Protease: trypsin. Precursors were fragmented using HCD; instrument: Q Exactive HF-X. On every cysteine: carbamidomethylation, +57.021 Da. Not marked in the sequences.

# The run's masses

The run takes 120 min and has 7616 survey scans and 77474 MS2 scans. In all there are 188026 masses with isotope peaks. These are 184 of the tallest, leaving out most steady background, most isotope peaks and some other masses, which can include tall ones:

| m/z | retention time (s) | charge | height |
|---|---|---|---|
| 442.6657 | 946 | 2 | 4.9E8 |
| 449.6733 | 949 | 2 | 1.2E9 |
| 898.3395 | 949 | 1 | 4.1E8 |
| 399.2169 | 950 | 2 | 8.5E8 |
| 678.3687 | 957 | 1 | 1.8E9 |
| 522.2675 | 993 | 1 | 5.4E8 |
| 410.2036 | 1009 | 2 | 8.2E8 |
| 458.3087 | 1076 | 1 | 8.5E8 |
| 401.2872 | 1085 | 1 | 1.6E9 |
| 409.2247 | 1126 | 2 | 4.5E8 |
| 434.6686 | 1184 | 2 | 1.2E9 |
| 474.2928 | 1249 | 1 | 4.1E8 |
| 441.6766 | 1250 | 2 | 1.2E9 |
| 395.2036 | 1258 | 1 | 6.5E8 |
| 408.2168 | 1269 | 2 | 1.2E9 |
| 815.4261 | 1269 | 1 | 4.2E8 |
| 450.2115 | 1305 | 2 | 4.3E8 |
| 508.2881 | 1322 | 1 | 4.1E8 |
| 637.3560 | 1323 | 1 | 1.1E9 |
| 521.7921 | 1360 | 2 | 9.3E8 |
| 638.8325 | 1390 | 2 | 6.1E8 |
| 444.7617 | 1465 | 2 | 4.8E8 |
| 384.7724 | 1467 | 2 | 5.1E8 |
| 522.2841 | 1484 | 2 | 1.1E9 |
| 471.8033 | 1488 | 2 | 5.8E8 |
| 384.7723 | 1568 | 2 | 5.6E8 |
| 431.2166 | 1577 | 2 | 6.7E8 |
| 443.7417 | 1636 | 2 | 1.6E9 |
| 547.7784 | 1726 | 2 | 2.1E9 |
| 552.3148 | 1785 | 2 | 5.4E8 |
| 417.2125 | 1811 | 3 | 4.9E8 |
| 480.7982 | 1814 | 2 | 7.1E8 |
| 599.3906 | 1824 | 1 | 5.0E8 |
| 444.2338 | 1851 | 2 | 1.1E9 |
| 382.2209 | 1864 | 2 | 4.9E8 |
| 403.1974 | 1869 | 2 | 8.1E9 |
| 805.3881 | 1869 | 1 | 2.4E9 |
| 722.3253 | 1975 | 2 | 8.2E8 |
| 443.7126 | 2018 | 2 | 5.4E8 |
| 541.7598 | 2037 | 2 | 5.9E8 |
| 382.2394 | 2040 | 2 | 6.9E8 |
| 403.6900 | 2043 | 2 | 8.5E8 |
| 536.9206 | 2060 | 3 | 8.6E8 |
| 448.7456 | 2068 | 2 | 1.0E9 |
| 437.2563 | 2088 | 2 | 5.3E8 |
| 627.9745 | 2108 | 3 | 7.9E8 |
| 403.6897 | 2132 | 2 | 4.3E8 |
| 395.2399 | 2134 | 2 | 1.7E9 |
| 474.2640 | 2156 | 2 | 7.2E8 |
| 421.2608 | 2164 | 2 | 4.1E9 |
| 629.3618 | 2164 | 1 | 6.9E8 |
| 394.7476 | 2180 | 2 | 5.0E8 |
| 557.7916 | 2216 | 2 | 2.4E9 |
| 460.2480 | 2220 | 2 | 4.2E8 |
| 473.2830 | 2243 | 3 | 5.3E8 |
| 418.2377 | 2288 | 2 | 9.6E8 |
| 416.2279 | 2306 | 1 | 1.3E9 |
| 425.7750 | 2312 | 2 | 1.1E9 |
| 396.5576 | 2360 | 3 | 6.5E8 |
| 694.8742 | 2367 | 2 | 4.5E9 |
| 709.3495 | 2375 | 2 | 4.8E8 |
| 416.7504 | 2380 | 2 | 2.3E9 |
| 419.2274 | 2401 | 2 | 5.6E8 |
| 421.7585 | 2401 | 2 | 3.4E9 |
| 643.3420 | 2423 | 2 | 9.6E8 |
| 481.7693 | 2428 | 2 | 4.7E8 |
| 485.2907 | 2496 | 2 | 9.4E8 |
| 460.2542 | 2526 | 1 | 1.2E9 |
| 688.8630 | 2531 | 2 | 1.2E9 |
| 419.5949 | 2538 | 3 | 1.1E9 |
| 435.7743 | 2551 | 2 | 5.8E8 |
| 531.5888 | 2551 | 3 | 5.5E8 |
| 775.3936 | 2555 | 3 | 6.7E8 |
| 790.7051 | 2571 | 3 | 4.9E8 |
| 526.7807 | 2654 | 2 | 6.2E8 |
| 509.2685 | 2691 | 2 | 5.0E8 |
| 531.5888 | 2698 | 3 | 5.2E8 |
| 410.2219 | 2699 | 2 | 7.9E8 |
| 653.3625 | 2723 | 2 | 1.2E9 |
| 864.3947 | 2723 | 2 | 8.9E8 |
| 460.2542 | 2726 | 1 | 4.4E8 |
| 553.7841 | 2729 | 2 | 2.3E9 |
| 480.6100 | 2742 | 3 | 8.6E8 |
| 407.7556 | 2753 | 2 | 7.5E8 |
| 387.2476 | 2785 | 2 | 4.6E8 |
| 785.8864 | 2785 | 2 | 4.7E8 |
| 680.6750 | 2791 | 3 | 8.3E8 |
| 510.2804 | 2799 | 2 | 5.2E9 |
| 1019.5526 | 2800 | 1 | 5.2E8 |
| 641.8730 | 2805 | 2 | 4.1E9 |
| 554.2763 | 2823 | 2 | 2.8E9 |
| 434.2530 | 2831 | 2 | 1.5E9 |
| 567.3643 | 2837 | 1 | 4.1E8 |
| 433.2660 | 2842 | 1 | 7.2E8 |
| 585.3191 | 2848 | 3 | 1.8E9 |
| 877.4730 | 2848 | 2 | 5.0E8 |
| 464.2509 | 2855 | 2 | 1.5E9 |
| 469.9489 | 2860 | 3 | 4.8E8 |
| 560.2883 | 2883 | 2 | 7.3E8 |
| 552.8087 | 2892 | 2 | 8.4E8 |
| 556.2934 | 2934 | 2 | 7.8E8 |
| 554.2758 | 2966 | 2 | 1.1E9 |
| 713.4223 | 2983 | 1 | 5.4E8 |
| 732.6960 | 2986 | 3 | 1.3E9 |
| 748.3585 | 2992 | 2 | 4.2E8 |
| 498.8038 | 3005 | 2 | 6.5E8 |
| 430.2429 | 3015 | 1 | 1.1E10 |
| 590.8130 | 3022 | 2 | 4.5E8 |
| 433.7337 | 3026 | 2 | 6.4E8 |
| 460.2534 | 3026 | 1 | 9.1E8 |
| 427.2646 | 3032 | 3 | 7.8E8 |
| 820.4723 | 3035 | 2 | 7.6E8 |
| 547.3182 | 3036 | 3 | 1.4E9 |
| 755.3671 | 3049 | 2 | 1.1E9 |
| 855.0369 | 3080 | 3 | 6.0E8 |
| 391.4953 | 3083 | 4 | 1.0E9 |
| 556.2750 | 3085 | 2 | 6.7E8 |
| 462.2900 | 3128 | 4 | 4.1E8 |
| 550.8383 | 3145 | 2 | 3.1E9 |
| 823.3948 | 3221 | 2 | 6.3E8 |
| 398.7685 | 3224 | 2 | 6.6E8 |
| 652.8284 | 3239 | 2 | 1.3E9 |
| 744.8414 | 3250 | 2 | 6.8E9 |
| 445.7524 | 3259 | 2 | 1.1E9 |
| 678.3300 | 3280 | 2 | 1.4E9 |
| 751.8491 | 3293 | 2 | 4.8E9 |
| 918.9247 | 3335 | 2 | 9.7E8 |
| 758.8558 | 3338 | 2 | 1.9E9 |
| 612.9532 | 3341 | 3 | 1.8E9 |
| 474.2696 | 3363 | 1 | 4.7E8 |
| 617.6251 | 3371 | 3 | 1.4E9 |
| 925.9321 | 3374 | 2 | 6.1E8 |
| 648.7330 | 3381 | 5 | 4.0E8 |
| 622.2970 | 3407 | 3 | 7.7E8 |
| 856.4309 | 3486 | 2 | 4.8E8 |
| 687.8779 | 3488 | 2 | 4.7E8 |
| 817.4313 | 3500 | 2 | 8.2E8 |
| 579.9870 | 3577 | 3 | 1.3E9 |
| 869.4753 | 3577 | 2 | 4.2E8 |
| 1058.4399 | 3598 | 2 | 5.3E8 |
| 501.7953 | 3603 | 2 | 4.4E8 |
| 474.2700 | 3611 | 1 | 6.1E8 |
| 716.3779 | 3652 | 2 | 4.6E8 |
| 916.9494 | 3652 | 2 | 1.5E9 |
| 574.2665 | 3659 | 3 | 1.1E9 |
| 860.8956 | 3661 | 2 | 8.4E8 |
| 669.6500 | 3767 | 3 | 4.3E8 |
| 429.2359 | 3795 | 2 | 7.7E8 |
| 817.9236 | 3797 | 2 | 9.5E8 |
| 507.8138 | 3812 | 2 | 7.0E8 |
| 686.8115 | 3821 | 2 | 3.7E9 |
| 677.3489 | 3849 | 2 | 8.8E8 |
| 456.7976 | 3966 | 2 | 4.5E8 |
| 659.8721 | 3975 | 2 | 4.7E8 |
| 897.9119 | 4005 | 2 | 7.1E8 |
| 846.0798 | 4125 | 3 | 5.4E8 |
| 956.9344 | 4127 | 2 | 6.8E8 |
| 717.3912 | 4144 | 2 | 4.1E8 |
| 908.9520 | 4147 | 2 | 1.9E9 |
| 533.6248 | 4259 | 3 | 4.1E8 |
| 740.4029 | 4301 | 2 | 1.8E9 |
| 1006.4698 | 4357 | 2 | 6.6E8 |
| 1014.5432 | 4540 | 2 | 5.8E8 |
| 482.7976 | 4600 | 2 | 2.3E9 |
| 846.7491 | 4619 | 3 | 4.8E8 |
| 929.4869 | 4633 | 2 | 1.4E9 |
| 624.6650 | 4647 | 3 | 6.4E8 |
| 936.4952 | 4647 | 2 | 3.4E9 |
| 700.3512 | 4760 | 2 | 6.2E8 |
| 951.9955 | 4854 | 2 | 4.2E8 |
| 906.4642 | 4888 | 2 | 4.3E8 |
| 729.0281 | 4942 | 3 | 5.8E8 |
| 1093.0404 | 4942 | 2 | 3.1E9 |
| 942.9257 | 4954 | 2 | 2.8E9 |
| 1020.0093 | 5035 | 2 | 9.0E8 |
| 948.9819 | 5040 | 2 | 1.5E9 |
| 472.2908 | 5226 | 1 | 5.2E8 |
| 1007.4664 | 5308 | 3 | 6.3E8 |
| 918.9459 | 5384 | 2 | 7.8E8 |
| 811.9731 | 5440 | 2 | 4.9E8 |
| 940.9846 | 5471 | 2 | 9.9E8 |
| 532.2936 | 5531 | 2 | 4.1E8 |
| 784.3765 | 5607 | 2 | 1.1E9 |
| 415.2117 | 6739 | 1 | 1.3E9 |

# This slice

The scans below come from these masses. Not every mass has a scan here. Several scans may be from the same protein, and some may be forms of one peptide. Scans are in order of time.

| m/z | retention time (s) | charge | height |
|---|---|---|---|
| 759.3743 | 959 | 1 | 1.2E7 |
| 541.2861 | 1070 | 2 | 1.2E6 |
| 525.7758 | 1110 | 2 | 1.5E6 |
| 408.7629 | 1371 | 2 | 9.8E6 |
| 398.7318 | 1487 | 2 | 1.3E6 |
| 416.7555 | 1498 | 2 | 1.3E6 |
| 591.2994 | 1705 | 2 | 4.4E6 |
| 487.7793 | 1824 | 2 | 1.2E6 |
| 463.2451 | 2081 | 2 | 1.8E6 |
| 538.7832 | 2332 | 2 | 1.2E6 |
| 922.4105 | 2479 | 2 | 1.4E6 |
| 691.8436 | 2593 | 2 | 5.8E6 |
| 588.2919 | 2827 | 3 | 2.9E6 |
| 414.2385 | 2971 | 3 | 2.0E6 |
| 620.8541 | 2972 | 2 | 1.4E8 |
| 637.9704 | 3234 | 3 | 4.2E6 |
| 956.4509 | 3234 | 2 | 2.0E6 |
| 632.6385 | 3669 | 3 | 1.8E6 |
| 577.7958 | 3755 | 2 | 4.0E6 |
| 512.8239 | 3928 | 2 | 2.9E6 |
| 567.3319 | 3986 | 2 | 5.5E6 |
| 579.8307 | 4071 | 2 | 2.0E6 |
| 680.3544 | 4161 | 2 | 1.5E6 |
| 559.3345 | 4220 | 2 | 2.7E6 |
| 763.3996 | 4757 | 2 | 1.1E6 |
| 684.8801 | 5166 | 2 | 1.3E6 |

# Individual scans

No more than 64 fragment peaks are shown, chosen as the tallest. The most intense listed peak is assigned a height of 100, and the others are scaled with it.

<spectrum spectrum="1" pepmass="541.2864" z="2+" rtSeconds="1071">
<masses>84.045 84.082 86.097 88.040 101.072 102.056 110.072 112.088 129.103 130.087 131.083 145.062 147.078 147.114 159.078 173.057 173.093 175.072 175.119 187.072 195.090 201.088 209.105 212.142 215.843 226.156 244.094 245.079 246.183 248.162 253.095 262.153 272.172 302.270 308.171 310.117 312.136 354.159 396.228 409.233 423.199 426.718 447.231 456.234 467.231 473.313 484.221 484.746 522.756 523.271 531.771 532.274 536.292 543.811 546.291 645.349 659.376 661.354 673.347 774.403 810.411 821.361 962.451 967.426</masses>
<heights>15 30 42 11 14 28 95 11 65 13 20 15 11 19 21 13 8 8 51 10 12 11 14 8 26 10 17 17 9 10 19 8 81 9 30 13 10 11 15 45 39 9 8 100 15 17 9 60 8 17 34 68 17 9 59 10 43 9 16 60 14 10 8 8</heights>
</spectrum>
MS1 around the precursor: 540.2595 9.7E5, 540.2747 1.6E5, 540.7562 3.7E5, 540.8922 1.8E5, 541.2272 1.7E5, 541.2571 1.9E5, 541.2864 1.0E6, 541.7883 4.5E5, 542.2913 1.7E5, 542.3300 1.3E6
Marked peaks: 175.119: y1, 272.172: y2, 409.233: y3, 546.291: y4, 659.376: y5, 774.403: y6, 456.234: y7 2+, 484.746: y8 2+, 308.171: b3, 423.199: b4, 673.347: b6, 810.411: b7, 447.231: y7-H2O 2+, 645.349: a6, 195.090: internal GH, 253.095: internal HD, 310.117: internal GHD, 86.097: immonium L/I, 88.040: immonium D, 110.072: immonium H, 112.088: immonium R-NH3
Call: LGHDIHHPR (prob. 99%)

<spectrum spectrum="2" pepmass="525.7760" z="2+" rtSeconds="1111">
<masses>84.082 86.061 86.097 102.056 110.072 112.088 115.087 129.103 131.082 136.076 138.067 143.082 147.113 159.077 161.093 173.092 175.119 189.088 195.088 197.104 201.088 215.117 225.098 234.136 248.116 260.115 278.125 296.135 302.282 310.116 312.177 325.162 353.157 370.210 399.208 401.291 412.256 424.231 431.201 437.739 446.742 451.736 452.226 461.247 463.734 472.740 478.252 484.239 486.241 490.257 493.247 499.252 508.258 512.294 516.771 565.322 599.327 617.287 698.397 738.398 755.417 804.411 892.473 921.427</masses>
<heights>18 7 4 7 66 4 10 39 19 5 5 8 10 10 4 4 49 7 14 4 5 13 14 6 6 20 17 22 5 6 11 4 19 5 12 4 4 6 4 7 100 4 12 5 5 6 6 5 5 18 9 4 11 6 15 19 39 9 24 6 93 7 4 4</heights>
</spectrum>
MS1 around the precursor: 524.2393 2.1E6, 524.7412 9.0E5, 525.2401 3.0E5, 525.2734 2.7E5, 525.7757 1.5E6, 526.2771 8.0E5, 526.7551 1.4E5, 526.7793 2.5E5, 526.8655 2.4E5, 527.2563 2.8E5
Marked peaks: 175.119: y1, 312.177: y2, 399.208: y3, 512.294: y4, 599.327: y5, 698.397: y6, 755.417: y7, 892.473: y8, 446.742: y8 2+, 490.257: y9 2+, 159.077: b2, 296.135: b3, 353.157: b4, 452.226: b5, 437.739: y8-H2O 2+, 278.125: b3-H2O, 131.082: a2, 325.162: a4, 424.231: a5, 516.771: prec-H2O 2+, 195.088: internal HG, 197.104: internal SH-CO, 225.098: internal SH, 86.097: immonium L/I, 110.072: immonium H, 112.088: immonium R-NH3
Call: ASHGVSISHR (prob. 99%)

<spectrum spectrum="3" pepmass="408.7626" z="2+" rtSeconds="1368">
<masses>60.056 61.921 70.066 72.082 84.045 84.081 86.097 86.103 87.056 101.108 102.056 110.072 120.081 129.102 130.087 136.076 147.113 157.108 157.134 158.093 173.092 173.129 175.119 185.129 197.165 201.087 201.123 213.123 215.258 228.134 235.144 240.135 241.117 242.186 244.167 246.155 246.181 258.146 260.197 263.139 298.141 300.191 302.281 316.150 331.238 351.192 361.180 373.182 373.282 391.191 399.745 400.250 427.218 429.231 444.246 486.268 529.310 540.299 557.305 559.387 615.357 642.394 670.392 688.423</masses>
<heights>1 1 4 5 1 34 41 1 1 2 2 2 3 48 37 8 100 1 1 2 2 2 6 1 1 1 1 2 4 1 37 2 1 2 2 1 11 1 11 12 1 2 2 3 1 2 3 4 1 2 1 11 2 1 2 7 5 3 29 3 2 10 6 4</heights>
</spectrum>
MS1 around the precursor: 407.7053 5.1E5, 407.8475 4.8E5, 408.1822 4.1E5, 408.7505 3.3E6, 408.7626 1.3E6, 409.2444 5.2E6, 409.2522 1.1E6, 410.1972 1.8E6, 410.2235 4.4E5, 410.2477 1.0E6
Marked peaks: 147.113: y1, 260.197: y2, 373.282: y3, 559.387: y5, 688.423: y6, 258.146: b2, 444.246: b4, 129.102: y1-H2O, 130.087: y1-NH3, 242.186: y2-H2O, 240.135: b2-H2O, 241.117: b2-NH3, 427.218: b4-NH3, 540.299: b5-NH3, 101.108: a1, 400.250: prec-NH3 2+, 298.141: internal ESV-H2O, 300.191: internal SVI, 316.150: internal ESV, 72.082: immonium V, 84.045: immonium E-H2O, 84.081: immonium K-NH3, 86.097: immonium L/I, 102.056: immonium E
Call: KESVILK (prob. 75%); alternatively something else (prob. 25%)

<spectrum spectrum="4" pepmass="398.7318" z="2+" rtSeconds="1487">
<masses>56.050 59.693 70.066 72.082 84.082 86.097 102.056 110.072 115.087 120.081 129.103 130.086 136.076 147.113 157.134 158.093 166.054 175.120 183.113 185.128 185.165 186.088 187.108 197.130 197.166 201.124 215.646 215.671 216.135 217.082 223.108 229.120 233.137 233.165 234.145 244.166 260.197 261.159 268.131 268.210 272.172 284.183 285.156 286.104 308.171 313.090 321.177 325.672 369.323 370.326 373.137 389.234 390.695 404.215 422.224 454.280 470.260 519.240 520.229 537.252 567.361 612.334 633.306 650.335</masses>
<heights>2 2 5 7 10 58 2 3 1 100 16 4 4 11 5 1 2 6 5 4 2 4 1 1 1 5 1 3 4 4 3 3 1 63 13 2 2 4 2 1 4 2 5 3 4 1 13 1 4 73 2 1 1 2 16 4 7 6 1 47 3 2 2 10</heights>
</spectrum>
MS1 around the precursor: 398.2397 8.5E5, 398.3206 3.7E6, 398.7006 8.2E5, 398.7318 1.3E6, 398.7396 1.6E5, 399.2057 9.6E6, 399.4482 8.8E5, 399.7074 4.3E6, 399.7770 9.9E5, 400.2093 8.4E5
Marked peaks: 147.113: y1, 244.166: y2, 470.260: y4, 612.334: y6, 185.128: b2, 129.103: y1-H2O, 130.086: y1-NH3, 157.134: a2, 70.066: immonium P, 84.082: immonium K-NH3, 86.097: immonium L/I, 102.056: immonium E
Call: ALAAEPPK (prob. 30%); alternatively something else (prob. 70%)
Likely interfering peptide: FIDTSSK/2 at m/z 399.21, with 234.145: y2, 261.159: b2, 321.177: y3, 422.224: y4, 537.252: y5, 650.335: y6

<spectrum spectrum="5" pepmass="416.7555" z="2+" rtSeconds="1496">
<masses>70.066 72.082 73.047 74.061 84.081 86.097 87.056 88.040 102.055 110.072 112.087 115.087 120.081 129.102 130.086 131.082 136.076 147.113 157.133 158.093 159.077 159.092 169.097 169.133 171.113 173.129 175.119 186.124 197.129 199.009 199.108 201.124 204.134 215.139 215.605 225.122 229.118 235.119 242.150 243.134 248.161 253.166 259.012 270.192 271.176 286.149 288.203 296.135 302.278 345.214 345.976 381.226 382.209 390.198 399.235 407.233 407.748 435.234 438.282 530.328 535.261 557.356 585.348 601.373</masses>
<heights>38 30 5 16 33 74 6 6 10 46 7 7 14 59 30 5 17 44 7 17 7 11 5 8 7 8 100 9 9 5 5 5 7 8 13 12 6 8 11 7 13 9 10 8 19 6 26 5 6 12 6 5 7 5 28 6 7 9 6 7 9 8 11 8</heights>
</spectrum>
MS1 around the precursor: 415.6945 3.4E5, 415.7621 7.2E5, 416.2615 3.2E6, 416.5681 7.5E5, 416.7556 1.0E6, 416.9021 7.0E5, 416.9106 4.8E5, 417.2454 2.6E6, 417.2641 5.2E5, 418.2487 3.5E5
Marked peaks: 147.113: y1, 248.161: y2, 270.192: b2, 438.282: b4, 585.348: b5, 129.102: y1-H2O, 130.086: y1-NH3, 225.122: y4-NH3 2+, 253.166: b2-NH3, 557.356: a5, 407.748: prec-H2O 2+, 70.066: immonium P, 74.061: immonium T, 84.081: immonium K-NH3, 86.097: immonium L/I, 112.087: immonium R-NH3, 120.081: immonium F
Call: LRPAFTK (prob. 50%); alternatively something else (prob. 50%)

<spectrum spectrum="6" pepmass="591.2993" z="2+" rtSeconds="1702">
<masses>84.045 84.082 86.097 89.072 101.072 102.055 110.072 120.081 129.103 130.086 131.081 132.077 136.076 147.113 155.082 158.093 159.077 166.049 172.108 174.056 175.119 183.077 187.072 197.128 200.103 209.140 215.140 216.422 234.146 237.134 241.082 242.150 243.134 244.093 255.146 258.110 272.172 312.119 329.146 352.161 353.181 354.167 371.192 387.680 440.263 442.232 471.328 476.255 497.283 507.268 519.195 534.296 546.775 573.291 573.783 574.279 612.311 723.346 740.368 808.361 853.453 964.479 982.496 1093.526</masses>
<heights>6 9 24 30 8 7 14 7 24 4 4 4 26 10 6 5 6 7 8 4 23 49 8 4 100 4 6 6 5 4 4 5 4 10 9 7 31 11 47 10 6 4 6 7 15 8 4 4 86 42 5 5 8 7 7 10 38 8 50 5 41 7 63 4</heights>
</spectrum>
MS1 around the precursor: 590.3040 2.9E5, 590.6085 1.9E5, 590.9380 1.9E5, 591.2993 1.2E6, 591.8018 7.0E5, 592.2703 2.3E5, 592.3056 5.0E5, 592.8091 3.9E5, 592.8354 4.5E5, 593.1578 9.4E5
Marked peaks: 175.119: y1, 272.172: y2, 440.263: y4, 497.283: y5, 612.311: y6, 740.368: y7, 853.453: y8, 982.496: y9, 200.103: b2, 329.146: b3, 442.232: b4, 158.093: y1-NH3, 255.146: y2-NH3, 723.346: y7-NH3, 964.479: y9-H2O, 1093.526: y10-NH3, 546.775: y10-H2O 2+, 183.077: b2-NH3, 312.119: b3-NH3, 172.108: a2, 155.082: internal GP, 215.140: internal EL-CO, 242.150: internal LQ, 243.134: internal EL, 244.093: internal QD, 258.110: internal QE, 353.181: internal QEL-H2O, 371.192: internal QEL, 84.045: immonium E-H2O, 86.097: immonium L/I, 101.072: immonium Q, 102.055: immonium E
Call: AQELQDGPAPR (prob. 99%)

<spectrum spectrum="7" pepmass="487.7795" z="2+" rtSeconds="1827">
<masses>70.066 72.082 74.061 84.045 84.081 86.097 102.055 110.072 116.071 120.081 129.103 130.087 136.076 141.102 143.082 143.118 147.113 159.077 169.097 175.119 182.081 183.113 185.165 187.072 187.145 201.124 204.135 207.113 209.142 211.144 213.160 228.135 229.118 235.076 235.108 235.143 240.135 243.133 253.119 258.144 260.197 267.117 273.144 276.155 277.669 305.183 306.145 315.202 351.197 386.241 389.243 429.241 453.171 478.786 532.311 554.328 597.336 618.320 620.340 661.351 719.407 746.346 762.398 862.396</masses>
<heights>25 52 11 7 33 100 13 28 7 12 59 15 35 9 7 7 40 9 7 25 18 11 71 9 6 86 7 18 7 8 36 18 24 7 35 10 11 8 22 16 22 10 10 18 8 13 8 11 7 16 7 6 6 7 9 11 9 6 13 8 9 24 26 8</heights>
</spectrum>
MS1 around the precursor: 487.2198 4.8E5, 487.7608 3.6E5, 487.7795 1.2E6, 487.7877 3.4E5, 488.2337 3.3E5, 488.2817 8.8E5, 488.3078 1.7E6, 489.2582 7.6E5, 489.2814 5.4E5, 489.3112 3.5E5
Marked peaks: 147.113: y1, 204.135: y2, 305.183: y3, 532.311: y6, 661.351: y7, 762.398: y8, 213.160: b2, 129.103: y1-H2O, 130.087: y1-NH3, 386.241: y4-H2O, 258.144: y6-NH3 2+, 429.241: y9-H2O 2+, 185.165: a2, 228.135: internal GAV, 72.082: immonium V, 74.061: immonium T, 84.045: immonium E-H2O, 84.081: immonium K-NH3, 86.097: immonium L/I, 102.055: immonium E
Call: VLTEGAVTGK (prob. 99%)

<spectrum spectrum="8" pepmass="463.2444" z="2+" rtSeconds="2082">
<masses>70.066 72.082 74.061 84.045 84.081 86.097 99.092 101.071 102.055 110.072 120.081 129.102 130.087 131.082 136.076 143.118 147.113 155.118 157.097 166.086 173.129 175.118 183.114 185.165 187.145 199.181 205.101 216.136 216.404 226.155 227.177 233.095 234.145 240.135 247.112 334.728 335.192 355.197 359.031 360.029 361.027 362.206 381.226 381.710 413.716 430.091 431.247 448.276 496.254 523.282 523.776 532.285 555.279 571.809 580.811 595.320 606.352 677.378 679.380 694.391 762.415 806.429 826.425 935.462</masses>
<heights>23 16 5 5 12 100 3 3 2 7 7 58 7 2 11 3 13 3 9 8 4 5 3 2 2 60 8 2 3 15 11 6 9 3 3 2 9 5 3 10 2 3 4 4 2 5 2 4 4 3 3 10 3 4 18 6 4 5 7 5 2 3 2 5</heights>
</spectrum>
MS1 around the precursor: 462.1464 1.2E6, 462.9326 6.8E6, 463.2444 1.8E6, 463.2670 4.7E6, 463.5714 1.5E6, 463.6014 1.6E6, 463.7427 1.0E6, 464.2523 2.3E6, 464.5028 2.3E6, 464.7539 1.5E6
Marked peaks: 147.113: y1, 362.206: y4, 679.380: y7, 826.425: y8, 413.716: y8 2+, 247.112: b2, 129.102: y1-H2O, 130.087: y1-NH3, 762.415: y8-CH4SO, 381.710: y8-CH4SO 2+, 183.114: b2-CH4SO, 240.135: b3-CH4SO, 431.247: prec-CH4SO 2+, 72.082: immonium V, 74.061: immonium T, 84.081: immonium K-NH3, 86.097: immonium L/I, 120.081: immonium F
Call: VM[Oxidation]GFIGGTK (prob. 98%)

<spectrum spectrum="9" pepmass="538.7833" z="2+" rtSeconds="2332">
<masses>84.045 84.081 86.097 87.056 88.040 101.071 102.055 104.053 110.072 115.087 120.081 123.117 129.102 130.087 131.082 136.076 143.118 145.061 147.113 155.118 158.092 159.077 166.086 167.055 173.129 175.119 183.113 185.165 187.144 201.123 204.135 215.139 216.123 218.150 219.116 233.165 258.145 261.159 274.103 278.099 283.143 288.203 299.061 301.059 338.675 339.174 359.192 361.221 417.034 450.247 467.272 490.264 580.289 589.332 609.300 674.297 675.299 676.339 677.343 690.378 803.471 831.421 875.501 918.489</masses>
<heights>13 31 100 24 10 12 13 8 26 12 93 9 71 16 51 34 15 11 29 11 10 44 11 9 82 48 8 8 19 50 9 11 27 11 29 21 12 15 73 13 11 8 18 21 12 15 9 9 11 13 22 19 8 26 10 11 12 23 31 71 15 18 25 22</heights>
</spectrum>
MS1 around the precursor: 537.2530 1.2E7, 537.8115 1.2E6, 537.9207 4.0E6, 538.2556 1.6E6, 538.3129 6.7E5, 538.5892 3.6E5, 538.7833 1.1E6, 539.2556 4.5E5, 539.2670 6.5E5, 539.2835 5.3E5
Marked peaks: 175.119: y1, 361.221: y3, 490.264: y4, 589.332: y5, 690.378: y6, 803.471: y7, 918.489: y8, 159.077: b2, 274.103: b3, 158.092: y1-NH3, 131.082: a2, 84.045: immonium E-H2O, 86.097: immonium L/I, 88.040: immonium D, 102.055: immonium E
Call: SADITVESVR (prob. 99%)

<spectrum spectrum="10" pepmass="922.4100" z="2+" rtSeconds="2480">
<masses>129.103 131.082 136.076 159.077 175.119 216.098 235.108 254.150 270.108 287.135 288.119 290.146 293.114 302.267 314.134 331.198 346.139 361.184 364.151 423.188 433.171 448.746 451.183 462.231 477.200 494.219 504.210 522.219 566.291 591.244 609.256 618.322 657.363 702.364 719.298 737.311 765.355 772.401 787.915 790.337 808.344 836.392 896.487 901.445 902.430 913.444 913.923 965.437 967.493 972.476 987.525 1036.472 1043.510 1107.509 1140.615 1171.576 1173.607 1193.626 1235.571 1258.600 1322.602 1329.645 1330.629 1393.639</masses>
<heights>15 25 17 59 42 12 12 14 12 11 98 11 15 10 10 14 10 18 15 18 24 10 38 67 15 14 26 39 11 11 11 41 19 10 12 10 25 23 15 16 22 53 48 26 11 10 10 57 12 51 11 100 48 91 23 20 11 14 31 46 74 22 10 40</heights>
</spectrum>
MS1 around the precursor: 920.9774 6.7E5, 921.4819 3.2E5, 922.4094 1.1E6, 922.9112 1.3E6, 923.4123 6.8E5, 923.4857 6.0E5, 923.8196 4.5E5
Marked peaks: 175.119: y1, 290.146: y2, 361.184: y3, 462.231: y4, 618.322: y6, 1322.602: y13, 1393.639: y14, 159.077: b2, 288.119: b3, 451.183: b4, 522.219: b5, 270.108: b3-H2O, 433.171: b4-H2O, 504.210: b5-H2O, 131.082: a2, 423.188: a4, 346.139: internal AEY-H2O, 364.151: internal AEY, 136.076: immonium Y
Call: SAEYAAQAAEAM[Dioxidation]GVTADR (prob. 85%); alternatively something else (prob. 15%)

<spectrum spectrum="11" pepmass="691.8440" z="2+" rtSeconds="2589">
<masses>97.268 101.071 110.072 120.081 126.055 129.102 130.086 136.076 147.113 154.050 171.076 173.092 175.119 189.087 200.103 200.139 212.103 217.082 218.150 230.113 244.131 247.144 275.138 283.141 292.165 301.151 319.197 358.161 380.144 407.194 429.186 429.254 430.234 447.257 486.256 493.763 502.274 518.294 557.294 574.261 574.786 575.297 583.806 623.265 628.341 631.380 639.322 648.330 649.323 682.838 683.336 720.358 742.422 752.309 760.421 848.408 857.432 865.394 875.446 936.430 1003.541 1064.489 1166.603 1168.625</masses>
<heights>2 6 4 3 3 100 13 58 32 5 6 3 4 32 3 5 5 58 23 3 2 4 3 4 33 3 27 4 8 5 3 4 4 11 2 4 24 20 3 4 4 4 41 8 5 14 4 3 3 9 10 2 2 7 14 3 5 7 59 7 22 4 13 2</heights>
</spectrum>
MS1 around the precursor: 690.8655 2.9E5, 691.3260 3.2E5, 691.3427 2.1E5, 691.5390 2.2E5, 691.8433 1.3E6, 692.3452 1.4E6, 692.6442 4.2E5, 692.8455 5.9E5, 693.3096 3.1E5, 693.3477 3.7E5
Marked peaks: none made
Call: unknown

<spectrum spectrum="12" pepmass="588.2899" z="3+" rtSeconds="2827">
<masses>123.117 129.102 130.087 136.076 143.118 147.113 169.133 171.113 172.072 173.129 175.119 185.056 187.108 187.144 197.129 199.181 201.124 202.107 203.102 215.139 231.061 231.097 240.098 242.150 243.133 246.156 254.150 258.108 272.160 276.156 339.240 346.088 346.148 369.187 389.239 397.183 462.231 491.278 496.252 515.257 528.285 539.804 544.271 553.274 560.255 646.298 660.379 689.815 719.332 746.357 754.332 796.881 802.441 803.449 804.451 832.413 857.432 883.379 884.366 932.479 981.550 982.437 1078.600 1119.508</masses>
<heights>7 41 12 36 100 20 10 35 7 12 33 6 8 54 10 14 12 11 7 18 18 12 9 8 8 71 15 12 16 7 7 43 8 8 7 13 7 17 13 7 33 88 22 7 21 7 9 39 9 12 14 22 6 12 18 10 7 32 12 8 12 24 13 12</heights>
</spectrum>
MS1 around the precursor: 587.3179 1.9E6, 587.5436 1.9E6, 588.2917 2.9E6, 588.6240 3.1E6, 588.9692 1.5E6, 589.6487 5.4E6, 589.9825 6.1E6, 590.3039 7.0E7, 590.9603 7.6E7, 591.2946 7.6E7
Marked peaks: 175.119: y1, 754.332: y6, 883.379: y7, 982.437: y8, 1119.508: y9, 560.255: y9 2+, 689.815: y12 2+, 746.357: y13 2+, 796.881: y14 2+, 171.113: b2, 272.160: b3, 254.150: b3-H2O, 143.118: a2, 397.183: internal ATSH, 136.076: immonium Y
Call: GITIATSHVEYDSP[Oxidation]TR (prob. 70%); alternatively something else (prob. 30%)

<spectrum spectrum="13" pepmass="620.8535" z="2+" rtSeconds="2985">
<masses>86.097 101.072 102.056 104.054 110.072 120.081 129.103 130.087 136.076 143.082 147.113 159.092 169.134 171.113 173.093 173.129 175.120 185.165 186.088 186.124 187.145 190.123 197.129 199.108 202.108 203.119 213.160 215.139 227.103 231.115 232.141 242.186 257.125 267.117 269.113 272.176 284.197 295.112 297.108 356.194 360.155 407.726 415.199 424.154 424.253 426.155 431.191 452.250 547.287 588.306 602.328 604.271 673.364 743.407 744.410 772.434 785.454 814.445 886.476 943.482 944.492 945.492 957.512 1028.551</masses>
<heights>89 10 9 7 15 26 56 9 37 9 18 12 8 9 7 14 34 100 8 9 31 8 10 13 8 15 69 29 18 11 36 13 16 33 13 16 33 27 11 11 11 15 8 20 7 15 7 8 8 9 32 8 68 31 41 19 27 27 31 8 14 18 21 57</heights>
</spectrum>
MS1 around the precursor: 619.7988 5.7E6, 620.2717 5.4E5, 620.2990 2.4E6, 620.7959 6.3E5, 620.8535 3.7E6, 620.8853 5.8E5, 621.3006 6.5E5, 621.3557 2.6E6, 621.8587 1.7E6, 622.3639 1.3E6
Marked peaks: 175.120: y1, 602.328: y5, 673.364: y6, 772.434: y7, 886.476: y8, 957.512: y9, 1028.551: y10, 213.160: b2, 284.197: b3, 452.250: b5-NH3, 185.165: a2, 257.125: internal AAN, 356.194: internal VAAN, 86.097: immonium L/I, 101.072: immonium Q, 102.056: immonium E
Call: LVAANVAGQLER (prob. 99%)
Likely interfering peptide: M[Oxidation]FEAPVTVDGR/2 at m/z 619.30, with 232.141: y2, 295.112: b2, 424.154: b3, 547.287: y5, 743.407: y7, 814.445: y8, 943.482: y9

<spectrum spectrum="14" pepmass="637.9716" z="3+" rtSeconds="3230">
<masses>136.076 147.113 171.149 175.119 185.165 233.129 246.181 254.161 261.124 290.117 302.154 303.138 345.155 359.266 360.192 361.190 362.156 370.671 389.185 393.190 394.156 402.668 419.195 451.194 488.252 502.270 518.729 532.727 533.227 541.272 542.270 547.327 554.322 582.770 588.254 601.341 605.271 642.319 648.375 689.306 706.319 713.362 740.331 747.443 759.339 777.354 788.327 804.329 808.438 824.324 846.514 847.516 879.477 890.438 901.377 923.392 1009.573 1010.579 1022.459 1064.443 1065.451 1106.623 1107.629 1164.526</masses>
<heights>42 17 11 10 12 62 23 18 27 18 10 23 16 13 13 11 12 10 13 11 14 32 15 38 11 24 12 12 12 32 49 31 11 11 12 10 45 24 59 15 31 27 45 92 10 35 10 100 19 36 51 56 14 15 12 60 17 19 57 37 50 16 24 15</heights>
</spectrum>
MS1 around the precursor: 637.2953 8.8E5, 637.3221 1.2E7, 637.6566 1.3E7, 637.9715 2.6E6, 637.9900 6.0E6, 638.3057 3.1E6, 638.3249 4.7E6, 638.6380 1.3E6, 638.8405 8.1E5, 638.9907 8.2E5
Marked peaks: 175.119: y1, 393.190: y3, 605.271: y5, 303.138: y5 2+, 706.319: y6, 777.354: y7, 389.185: y7 2+, 890.438: y8, 824.324: b7, 923.392: b8, 1022.459: b9, 541.272: y5-CH4SO, 642.319: y6-CH4SO, 713.362: y7-CH4SO, 759.339: y7-H2O
Call: KGNM[Oxidation]DFDVVIATPDAM[Oxidation]R (prob. 99%)

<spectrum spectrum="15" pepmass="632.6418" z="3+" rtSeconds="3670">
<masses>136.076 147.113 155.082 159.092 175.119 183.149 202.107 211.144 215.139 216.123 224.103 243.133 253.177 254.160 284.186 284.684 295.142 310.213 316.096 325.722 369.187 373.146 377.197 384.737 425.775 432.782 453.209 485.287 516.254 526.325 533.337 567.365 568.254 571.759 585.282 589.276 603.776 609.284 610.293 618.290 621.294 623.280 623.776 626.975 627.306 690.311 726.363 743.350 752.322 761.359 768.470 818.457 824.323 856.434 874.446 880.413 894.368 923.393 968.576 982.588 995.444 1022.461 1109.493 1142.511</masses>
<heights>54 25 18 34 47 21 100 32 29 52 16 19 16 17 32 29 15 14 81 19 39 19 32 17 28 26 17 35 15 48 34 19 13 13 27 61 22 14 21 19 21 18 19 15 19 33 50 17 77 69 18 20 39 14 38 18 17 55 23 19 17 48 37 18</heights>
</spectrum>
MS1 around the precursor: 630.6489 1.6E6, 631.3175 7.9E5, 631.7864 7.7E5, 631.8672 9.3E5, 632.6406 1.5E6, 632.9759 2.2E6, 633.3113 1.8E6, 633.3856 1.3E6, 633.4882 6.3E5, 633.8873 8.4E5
Compared with scan 14, this peptide measures about 15.99 Da lighter. Recurring here: scan 14's b7, b8, b9 and y1. Shifted by that mass, divided by the ion's charge: that scan's y3 to 377.197, y5 to 589.276, y5 2+ to 295.142, y7 to 761.359, y8 to 874.446.
Marked peaks: 175.119: y1, 377.197: y3, 589.276: y5, 295.142: y5 2+, 761.359: y7, 874.446: y8, 224.103: b4 2+, 824.323: b7, 923.393: b8, 1022.461: b9, 743.350: y7-H2O, 856.434: y8-H2O
Call: KGNM[Oxidation]DFDVVIATPDAMR (prob. 90%)

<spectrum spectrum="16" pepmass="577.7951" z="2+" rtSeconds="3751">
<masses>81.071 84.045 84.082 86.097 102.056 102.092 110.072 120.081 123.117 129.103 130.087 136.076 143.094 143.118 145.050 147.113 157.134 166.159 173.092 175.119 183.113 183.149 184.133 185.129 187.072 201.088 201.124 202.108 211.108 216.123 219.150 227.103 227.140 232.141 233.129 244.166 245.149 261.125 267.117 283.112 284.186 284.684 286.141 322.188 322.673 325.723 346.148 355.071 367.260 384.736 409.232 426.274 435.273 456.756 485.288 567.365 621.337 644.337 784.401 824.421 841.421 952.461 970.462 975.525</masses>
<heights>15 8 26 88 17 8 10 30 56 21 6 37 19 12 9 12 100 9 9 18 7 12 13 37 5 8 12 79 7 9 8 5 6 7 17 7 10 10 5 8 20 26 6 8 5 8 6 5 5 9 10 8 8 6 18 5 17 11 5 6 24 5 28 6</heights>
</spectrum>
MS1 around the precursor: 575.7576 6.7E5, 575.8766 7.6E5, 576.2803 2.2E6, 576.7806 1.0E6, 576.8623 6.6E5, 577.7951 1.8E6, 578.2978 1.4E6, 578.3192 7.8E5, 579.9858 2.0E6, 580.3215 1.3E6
Marked peaks: 175.119: y1, 322.188: y2, 841.421: y7, 970.462: y8, 185.129: b2, 952.461: y8-H2O, 157.134: a2, 84.045: immonium E-H2O, 86.097: immonium L/I, 102.056: immonium E, 120.081: immonium F, 136.076: immonium Y
Call: LAEYIGEGFR (prob. 45%); alternatively something else (prob. 55%)

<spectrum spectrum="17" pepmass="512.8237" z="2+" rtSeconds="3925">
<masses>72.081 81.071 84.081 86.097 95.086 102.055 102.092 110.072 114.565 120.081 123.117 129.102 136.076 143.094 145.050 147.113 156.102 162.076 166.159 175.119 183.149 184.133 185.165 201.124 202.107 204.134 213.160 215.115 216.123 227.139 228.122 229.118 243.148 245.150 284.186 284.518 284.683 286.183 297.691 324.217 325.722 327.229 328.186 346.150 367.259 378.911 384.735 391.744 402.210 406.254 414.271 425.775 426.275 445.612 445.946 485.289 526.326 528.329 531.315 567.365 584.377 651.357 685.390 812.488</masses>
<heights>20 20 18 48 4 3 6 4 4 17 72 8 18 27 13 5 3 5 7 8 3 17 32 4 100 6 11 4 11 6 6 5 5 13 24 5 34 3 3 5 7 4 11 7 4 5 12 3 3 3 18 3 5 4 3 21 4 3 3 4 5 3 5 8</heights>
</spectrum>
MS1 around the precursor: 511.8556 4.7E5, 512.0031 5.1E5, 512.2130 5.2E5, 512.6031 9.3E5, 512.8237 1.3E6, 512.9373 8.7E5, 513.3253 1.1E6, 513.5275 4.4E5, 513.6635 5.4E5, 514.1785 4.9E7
Marked peaks: 147.113: y1, 204.134: y2, 414.271: y4, 584.377: y6, 812.488: y8, 213.160: b2, 328.186: b3, 129.102: y1-H2O, 185.165: a2, 72.081: immonium V, 84.081: immonium K-NH3, 86.097: immonium L/I
Call: VLDLVAPIGK (prob. 99%)

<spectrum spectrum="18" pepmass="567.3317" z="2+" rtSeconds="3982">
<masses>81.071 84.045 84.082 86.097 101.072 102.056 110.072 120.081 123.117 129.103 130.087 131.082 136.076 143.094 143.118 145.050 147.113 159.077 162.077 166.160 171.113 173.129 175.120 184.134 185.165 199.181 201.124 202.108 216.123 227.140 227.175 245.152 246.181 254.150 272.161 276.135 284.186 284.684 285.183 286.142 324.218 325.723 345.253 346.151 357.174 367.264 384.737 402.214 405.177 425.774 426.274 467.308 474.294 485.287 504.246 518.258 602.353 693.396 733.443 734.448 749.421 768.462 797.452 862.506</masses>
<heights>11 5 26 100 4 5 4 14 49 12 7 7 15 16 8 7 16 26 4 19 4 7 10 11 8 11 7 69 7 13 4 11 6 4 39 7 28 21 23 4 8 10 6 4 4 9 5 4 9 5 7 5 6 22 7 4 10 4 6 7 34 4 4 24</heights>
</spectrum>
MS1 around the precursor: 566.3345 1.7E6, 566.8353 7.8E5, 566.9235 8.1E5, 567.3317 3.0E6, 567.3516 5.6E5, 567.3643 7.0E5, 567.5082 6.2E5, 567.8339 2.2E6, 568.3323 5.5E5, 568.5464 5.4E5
Marked peaks: 147.113: y1, 246.181: y2, 345.253: y3, 474.294: y4, 602.353: y5, 749.421: y6, 862.506: y7, 159.077: b2, 272.161: b3, 129.103: y1-H2O, 130.087: y1-NH3, 254.150: b3-H2O, 131.082: a2, 405.177: internal FQE, 504.246: internal FQEV, 518.258: internal LFQE, 84.045: immonium E-H2O, 84.082: immonium K-NH3, 86.097: immonium L/I, 101.072: immonium Q, 102.056: immonium E, 120.081: immonium F
Call: TGLLFQEVVK (prob. 99%)

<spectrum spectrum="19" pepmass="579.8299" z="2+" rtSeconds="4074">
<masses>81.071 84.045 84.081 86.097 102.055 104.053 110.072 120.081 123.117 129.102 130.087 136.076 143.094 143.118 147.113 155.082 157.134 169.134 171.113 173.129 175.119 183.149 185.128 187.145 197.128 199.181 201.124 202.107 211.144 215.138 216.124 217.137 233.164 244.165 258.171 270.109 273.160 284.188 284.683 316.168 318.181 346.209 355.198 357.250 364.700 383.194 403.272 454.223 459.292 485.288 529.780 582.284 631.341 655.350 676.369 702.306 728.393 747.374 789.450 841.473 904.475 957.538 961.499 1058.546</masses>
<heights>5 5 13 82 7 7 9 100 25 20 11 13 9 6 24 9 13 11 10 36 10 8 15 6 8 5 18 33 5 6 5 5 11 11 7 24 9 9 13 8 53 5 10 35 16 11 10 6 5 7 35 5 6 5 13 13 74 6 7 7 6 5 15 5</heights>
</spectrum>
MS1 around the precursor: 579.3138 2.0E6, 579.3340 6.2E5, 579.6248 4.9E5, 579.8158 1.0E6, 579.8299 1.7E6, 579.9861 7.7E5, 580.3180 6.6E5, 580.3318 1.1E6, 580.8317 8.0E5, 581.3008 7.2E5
Marked peaks: 147.113: y1, 346.209: y3, 459.292: y4, 631.341: y6, 728.393: y7, 364.700: y7 2+, 841.473: y8, 171.113: b2, 318.181: b3, 129.102: y1-H2O, 130.087: y1-NH3, 143.118: a2, 155.082: internal PG, 157.134: internal LA-CO, 183.149: internal LP-CO, 185.128: internal LA, 211.144: internal LP, 270.109: internal PGD, 383.194: internal LPGD, 582.284: internal PGDLAQ, 84.045: immonium Q-NH3, 84.081: immonium K-NH3, 86.097: immonium L/I, 120.081: immonium F
Call: LGFLPGDLAQK (prob. 99%)

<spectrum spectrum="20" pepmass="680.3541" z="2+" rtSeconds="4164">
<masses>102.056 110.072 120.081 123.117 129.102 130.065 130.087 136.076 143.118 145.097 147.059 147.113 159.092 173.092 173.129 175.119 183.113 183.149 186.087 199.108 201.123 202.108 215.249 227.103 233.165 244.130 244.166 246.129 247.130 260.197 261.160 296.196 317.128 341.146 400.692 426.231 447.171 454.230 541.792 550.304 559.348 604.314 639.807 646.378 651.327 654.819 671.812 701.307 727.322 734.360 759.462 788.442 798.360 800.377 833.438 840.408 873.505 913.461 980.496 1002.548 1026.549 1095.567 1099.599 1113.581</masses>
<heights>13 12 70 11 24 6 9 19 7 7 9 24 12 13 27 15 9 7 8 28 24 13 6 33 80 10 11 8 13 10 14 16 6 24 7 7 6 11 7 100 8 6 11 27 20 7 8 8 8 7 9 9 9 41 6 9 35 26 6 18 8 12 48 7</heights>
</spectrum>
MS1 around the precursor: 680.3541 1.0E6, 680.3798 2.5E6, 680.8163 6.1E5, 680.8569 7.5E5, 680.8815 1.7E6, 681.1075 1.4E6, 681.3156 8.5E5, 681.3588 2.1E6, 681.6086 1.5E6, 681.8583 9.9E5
Marked peaks: 247.130: y2, 701.307: b7, 800.377: b8, 400.692: b8 2+, 913.461: b9, 1026.549: b10, 1113.581: b11, 1095.567: b11-H2O, 102.056: immonium E
Call: KGDEAEAVILSID (prob. 80%); alternatively something else (prob. 20%)

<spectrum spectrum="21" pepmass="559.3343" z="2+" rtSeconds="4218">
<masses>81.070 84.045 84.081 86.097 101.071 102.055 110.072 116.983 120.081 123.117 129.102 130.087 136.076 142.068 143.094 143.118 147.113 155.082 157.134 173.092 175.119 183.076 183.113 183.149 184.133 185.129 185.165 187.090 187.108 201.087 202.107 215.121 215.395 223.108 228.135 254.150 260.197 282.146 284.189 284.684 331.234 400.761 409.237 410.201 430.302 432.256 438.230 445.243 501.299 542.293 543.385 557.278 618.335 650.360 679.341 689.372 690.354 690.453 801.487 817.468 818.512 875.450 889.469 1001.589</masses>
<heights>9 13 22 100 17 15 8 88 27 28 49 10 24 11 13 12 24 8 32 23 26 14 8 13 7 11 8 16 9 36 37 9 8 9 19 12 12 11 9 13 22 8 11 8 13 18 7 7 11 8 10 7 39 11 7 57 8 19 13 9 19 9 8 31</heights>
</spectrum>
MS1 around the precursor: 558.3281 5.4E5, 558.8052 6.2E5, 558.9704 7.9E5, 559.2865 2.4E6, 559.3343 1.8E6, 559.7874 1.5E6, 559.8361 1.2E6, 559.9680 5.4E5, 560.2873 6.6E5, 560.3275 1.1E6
Marked peaks: 147.113: y1, 260.197: y2, 331.234: y3, 430.302: y4, 543.385: y5, 690.453: y6, 818.512: y7, 201.087: b2, 129.102: y1-H2O, 130.087: y1-NH3, 801.487: y7-NH3, 183.076: b2-H2O, 282.146: b3-H2O, 410.201: b4-H2O, 102.055: a1, 173.092: a2, 84.045: immonium E-H2O, 84.081: immonium K-NH3, 86.097: immonium L/I, 101.071: immonium Q, 120.081: immonium F
Call: EAVQFLVAIK (prob. 99%)

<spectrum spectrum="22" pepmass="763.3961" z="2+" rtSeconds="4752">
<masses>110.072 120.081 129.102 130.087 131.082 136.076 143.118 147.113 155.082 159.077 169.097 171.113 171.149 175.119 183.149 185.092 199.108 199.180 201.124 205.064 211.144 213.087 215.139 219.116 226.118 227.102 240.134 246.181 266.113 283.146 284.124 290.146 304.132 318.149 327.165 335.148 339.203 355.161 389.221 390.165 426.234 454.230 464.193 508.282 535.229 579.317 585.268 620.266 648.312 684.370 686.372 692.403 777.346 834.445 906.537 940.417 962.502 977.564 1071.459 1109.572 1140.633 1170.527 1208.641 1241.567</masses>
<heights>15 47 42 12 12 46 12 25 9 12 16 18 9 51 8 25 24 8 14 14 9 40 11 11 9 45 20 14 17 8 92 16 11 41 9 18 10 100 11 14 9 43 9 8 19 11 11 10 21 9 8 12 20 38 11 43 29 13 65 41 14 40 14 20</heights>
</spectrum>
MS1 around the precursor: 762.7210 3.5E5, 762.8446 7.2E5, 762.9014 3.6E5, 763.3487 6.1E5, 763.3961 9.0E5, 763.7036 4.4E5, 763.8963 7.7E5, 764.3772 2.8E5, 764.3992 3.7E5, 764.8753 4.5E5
Marked peaks: 175.119: y1, 290.146: y2, 389.221: y6 2+, 834.445: y7, 962.502: y8, 1109.572: y9, 1208.641: y10, 171.113: b2, 318.149: b3, 143.118: a2, 304.132: internal GM[Oxidation]V, 120.081: immonium F
Call: IGM[Oxidation]VFQGFNLLDR (prob. 99%)
Likely interfering peptide: DPAAVMYELAECR/2 at m/z 762.85, with 213.087: b2, 284.124: b3, 335.148: y2, 355.161: b4, 454.230: b5, 464.193: y3, 535.229: y4, 585.268: b6, 648.312: y5, 940.417: y7, 1071.459: y8, 1170.527: y9, 1241.567: y10

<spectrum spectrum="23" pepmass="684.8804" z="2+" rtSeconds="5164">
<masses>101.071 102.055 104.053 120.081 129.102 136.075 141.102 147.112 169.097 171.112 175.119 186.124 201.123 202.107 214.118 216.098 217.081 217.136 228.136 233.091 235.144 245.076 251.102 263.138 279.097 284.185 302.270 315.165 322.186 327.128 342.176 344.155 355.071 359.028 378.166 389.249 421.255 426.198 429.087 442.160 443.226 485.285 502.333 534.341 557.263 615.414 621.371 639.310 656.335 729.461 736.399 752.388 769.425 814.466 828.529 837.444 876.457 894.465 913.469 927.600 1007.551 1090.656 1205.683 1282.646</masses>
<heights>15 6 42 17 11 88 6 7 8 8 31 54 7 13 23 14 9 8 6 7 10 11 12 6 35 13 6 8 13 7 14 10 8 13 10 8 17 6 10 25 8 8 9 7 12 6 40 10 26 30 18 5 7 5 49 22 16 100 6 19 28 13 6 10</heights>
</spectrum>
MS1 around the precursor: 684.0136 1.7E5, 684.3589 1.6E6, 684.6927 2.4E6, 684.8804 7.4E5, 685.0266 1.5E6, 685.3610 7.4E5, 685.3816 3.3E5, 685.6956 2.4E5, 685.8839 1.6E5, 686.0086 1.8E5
Marked peaks: 389.249: y3, 502.333: y4, 615.414: y5, 729.461: y6, 828.529: y7, 927.600: y8, 1090.656: y9, 1205.683: y10, 279.097: b2, 442.160: b3, 251.102: a2, 378.166: internal DYV, 136.075: immonium Y
Call: YDYVVNLLSLR[Methyl] (prob. 30%); alternatively something else (prob. 70%)

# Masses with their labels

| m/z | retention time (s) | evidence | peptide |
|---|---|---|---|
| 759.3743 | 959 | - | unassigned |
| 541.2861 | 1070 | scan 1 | LGHDIHHPR |
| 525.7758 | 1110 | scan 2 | ASHGVSISHR |
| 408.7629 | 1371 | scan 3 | KESVILK (uncertain) |
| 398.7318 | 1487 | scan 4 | ALAAEPPK (only a guess) |
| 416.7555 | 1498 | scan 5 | LRPAFTK (only a guess) |
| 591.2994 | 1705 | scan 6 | AQELQDGPAPR |
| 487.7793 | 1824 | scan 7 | VLTEGAVTGK |
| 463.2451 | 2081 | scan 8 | VM[Oxidation]GFIGGTK |
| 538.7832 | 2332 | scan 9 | SADITVESVR |
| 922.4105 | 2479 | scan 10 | SAEYAAQAAEAM[Dioxidation]GVTADR |
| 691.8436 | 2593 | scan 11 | unassigned |
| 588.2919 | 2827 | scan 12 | GITIATSHVEYDSP[Oxidation]TR (uncertain) |
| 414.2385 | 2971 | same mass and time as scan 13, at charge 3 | LVAANVAGQLER |
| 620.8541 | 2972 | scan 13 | LVAANVAGQLER |
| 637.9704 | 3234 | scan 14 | KGNM[Oxidation]DFDVVIATPDAM[Oxidation]R |
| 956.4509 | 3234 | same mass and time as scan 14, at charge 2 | KGNM[Oxidation]DFDVVIATPDAM[Oxidation]R |
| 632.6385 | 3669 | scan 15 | KGNM[Oxidation]DFDVVIATPDAMR |
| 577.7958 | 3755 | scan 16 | LAEYIGEGFR (only a guess) |
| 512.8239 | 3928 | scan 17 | VLDLVAPIGK |
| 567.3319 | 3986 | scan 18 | TGLLFQEVVK |
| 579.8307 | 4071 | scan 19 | LGFLPGDLAQK |
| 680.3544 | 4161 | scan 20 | KGDEAEAVILSID (uncertain) |
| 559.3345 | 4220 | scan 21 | EAVQFLVAIK |
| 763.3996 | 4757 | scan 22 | IGM[Oxidation]VFQGFNLLDR |
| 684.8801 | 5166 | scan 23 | YDYVVNLLSLR[Methyl] (only a guess) |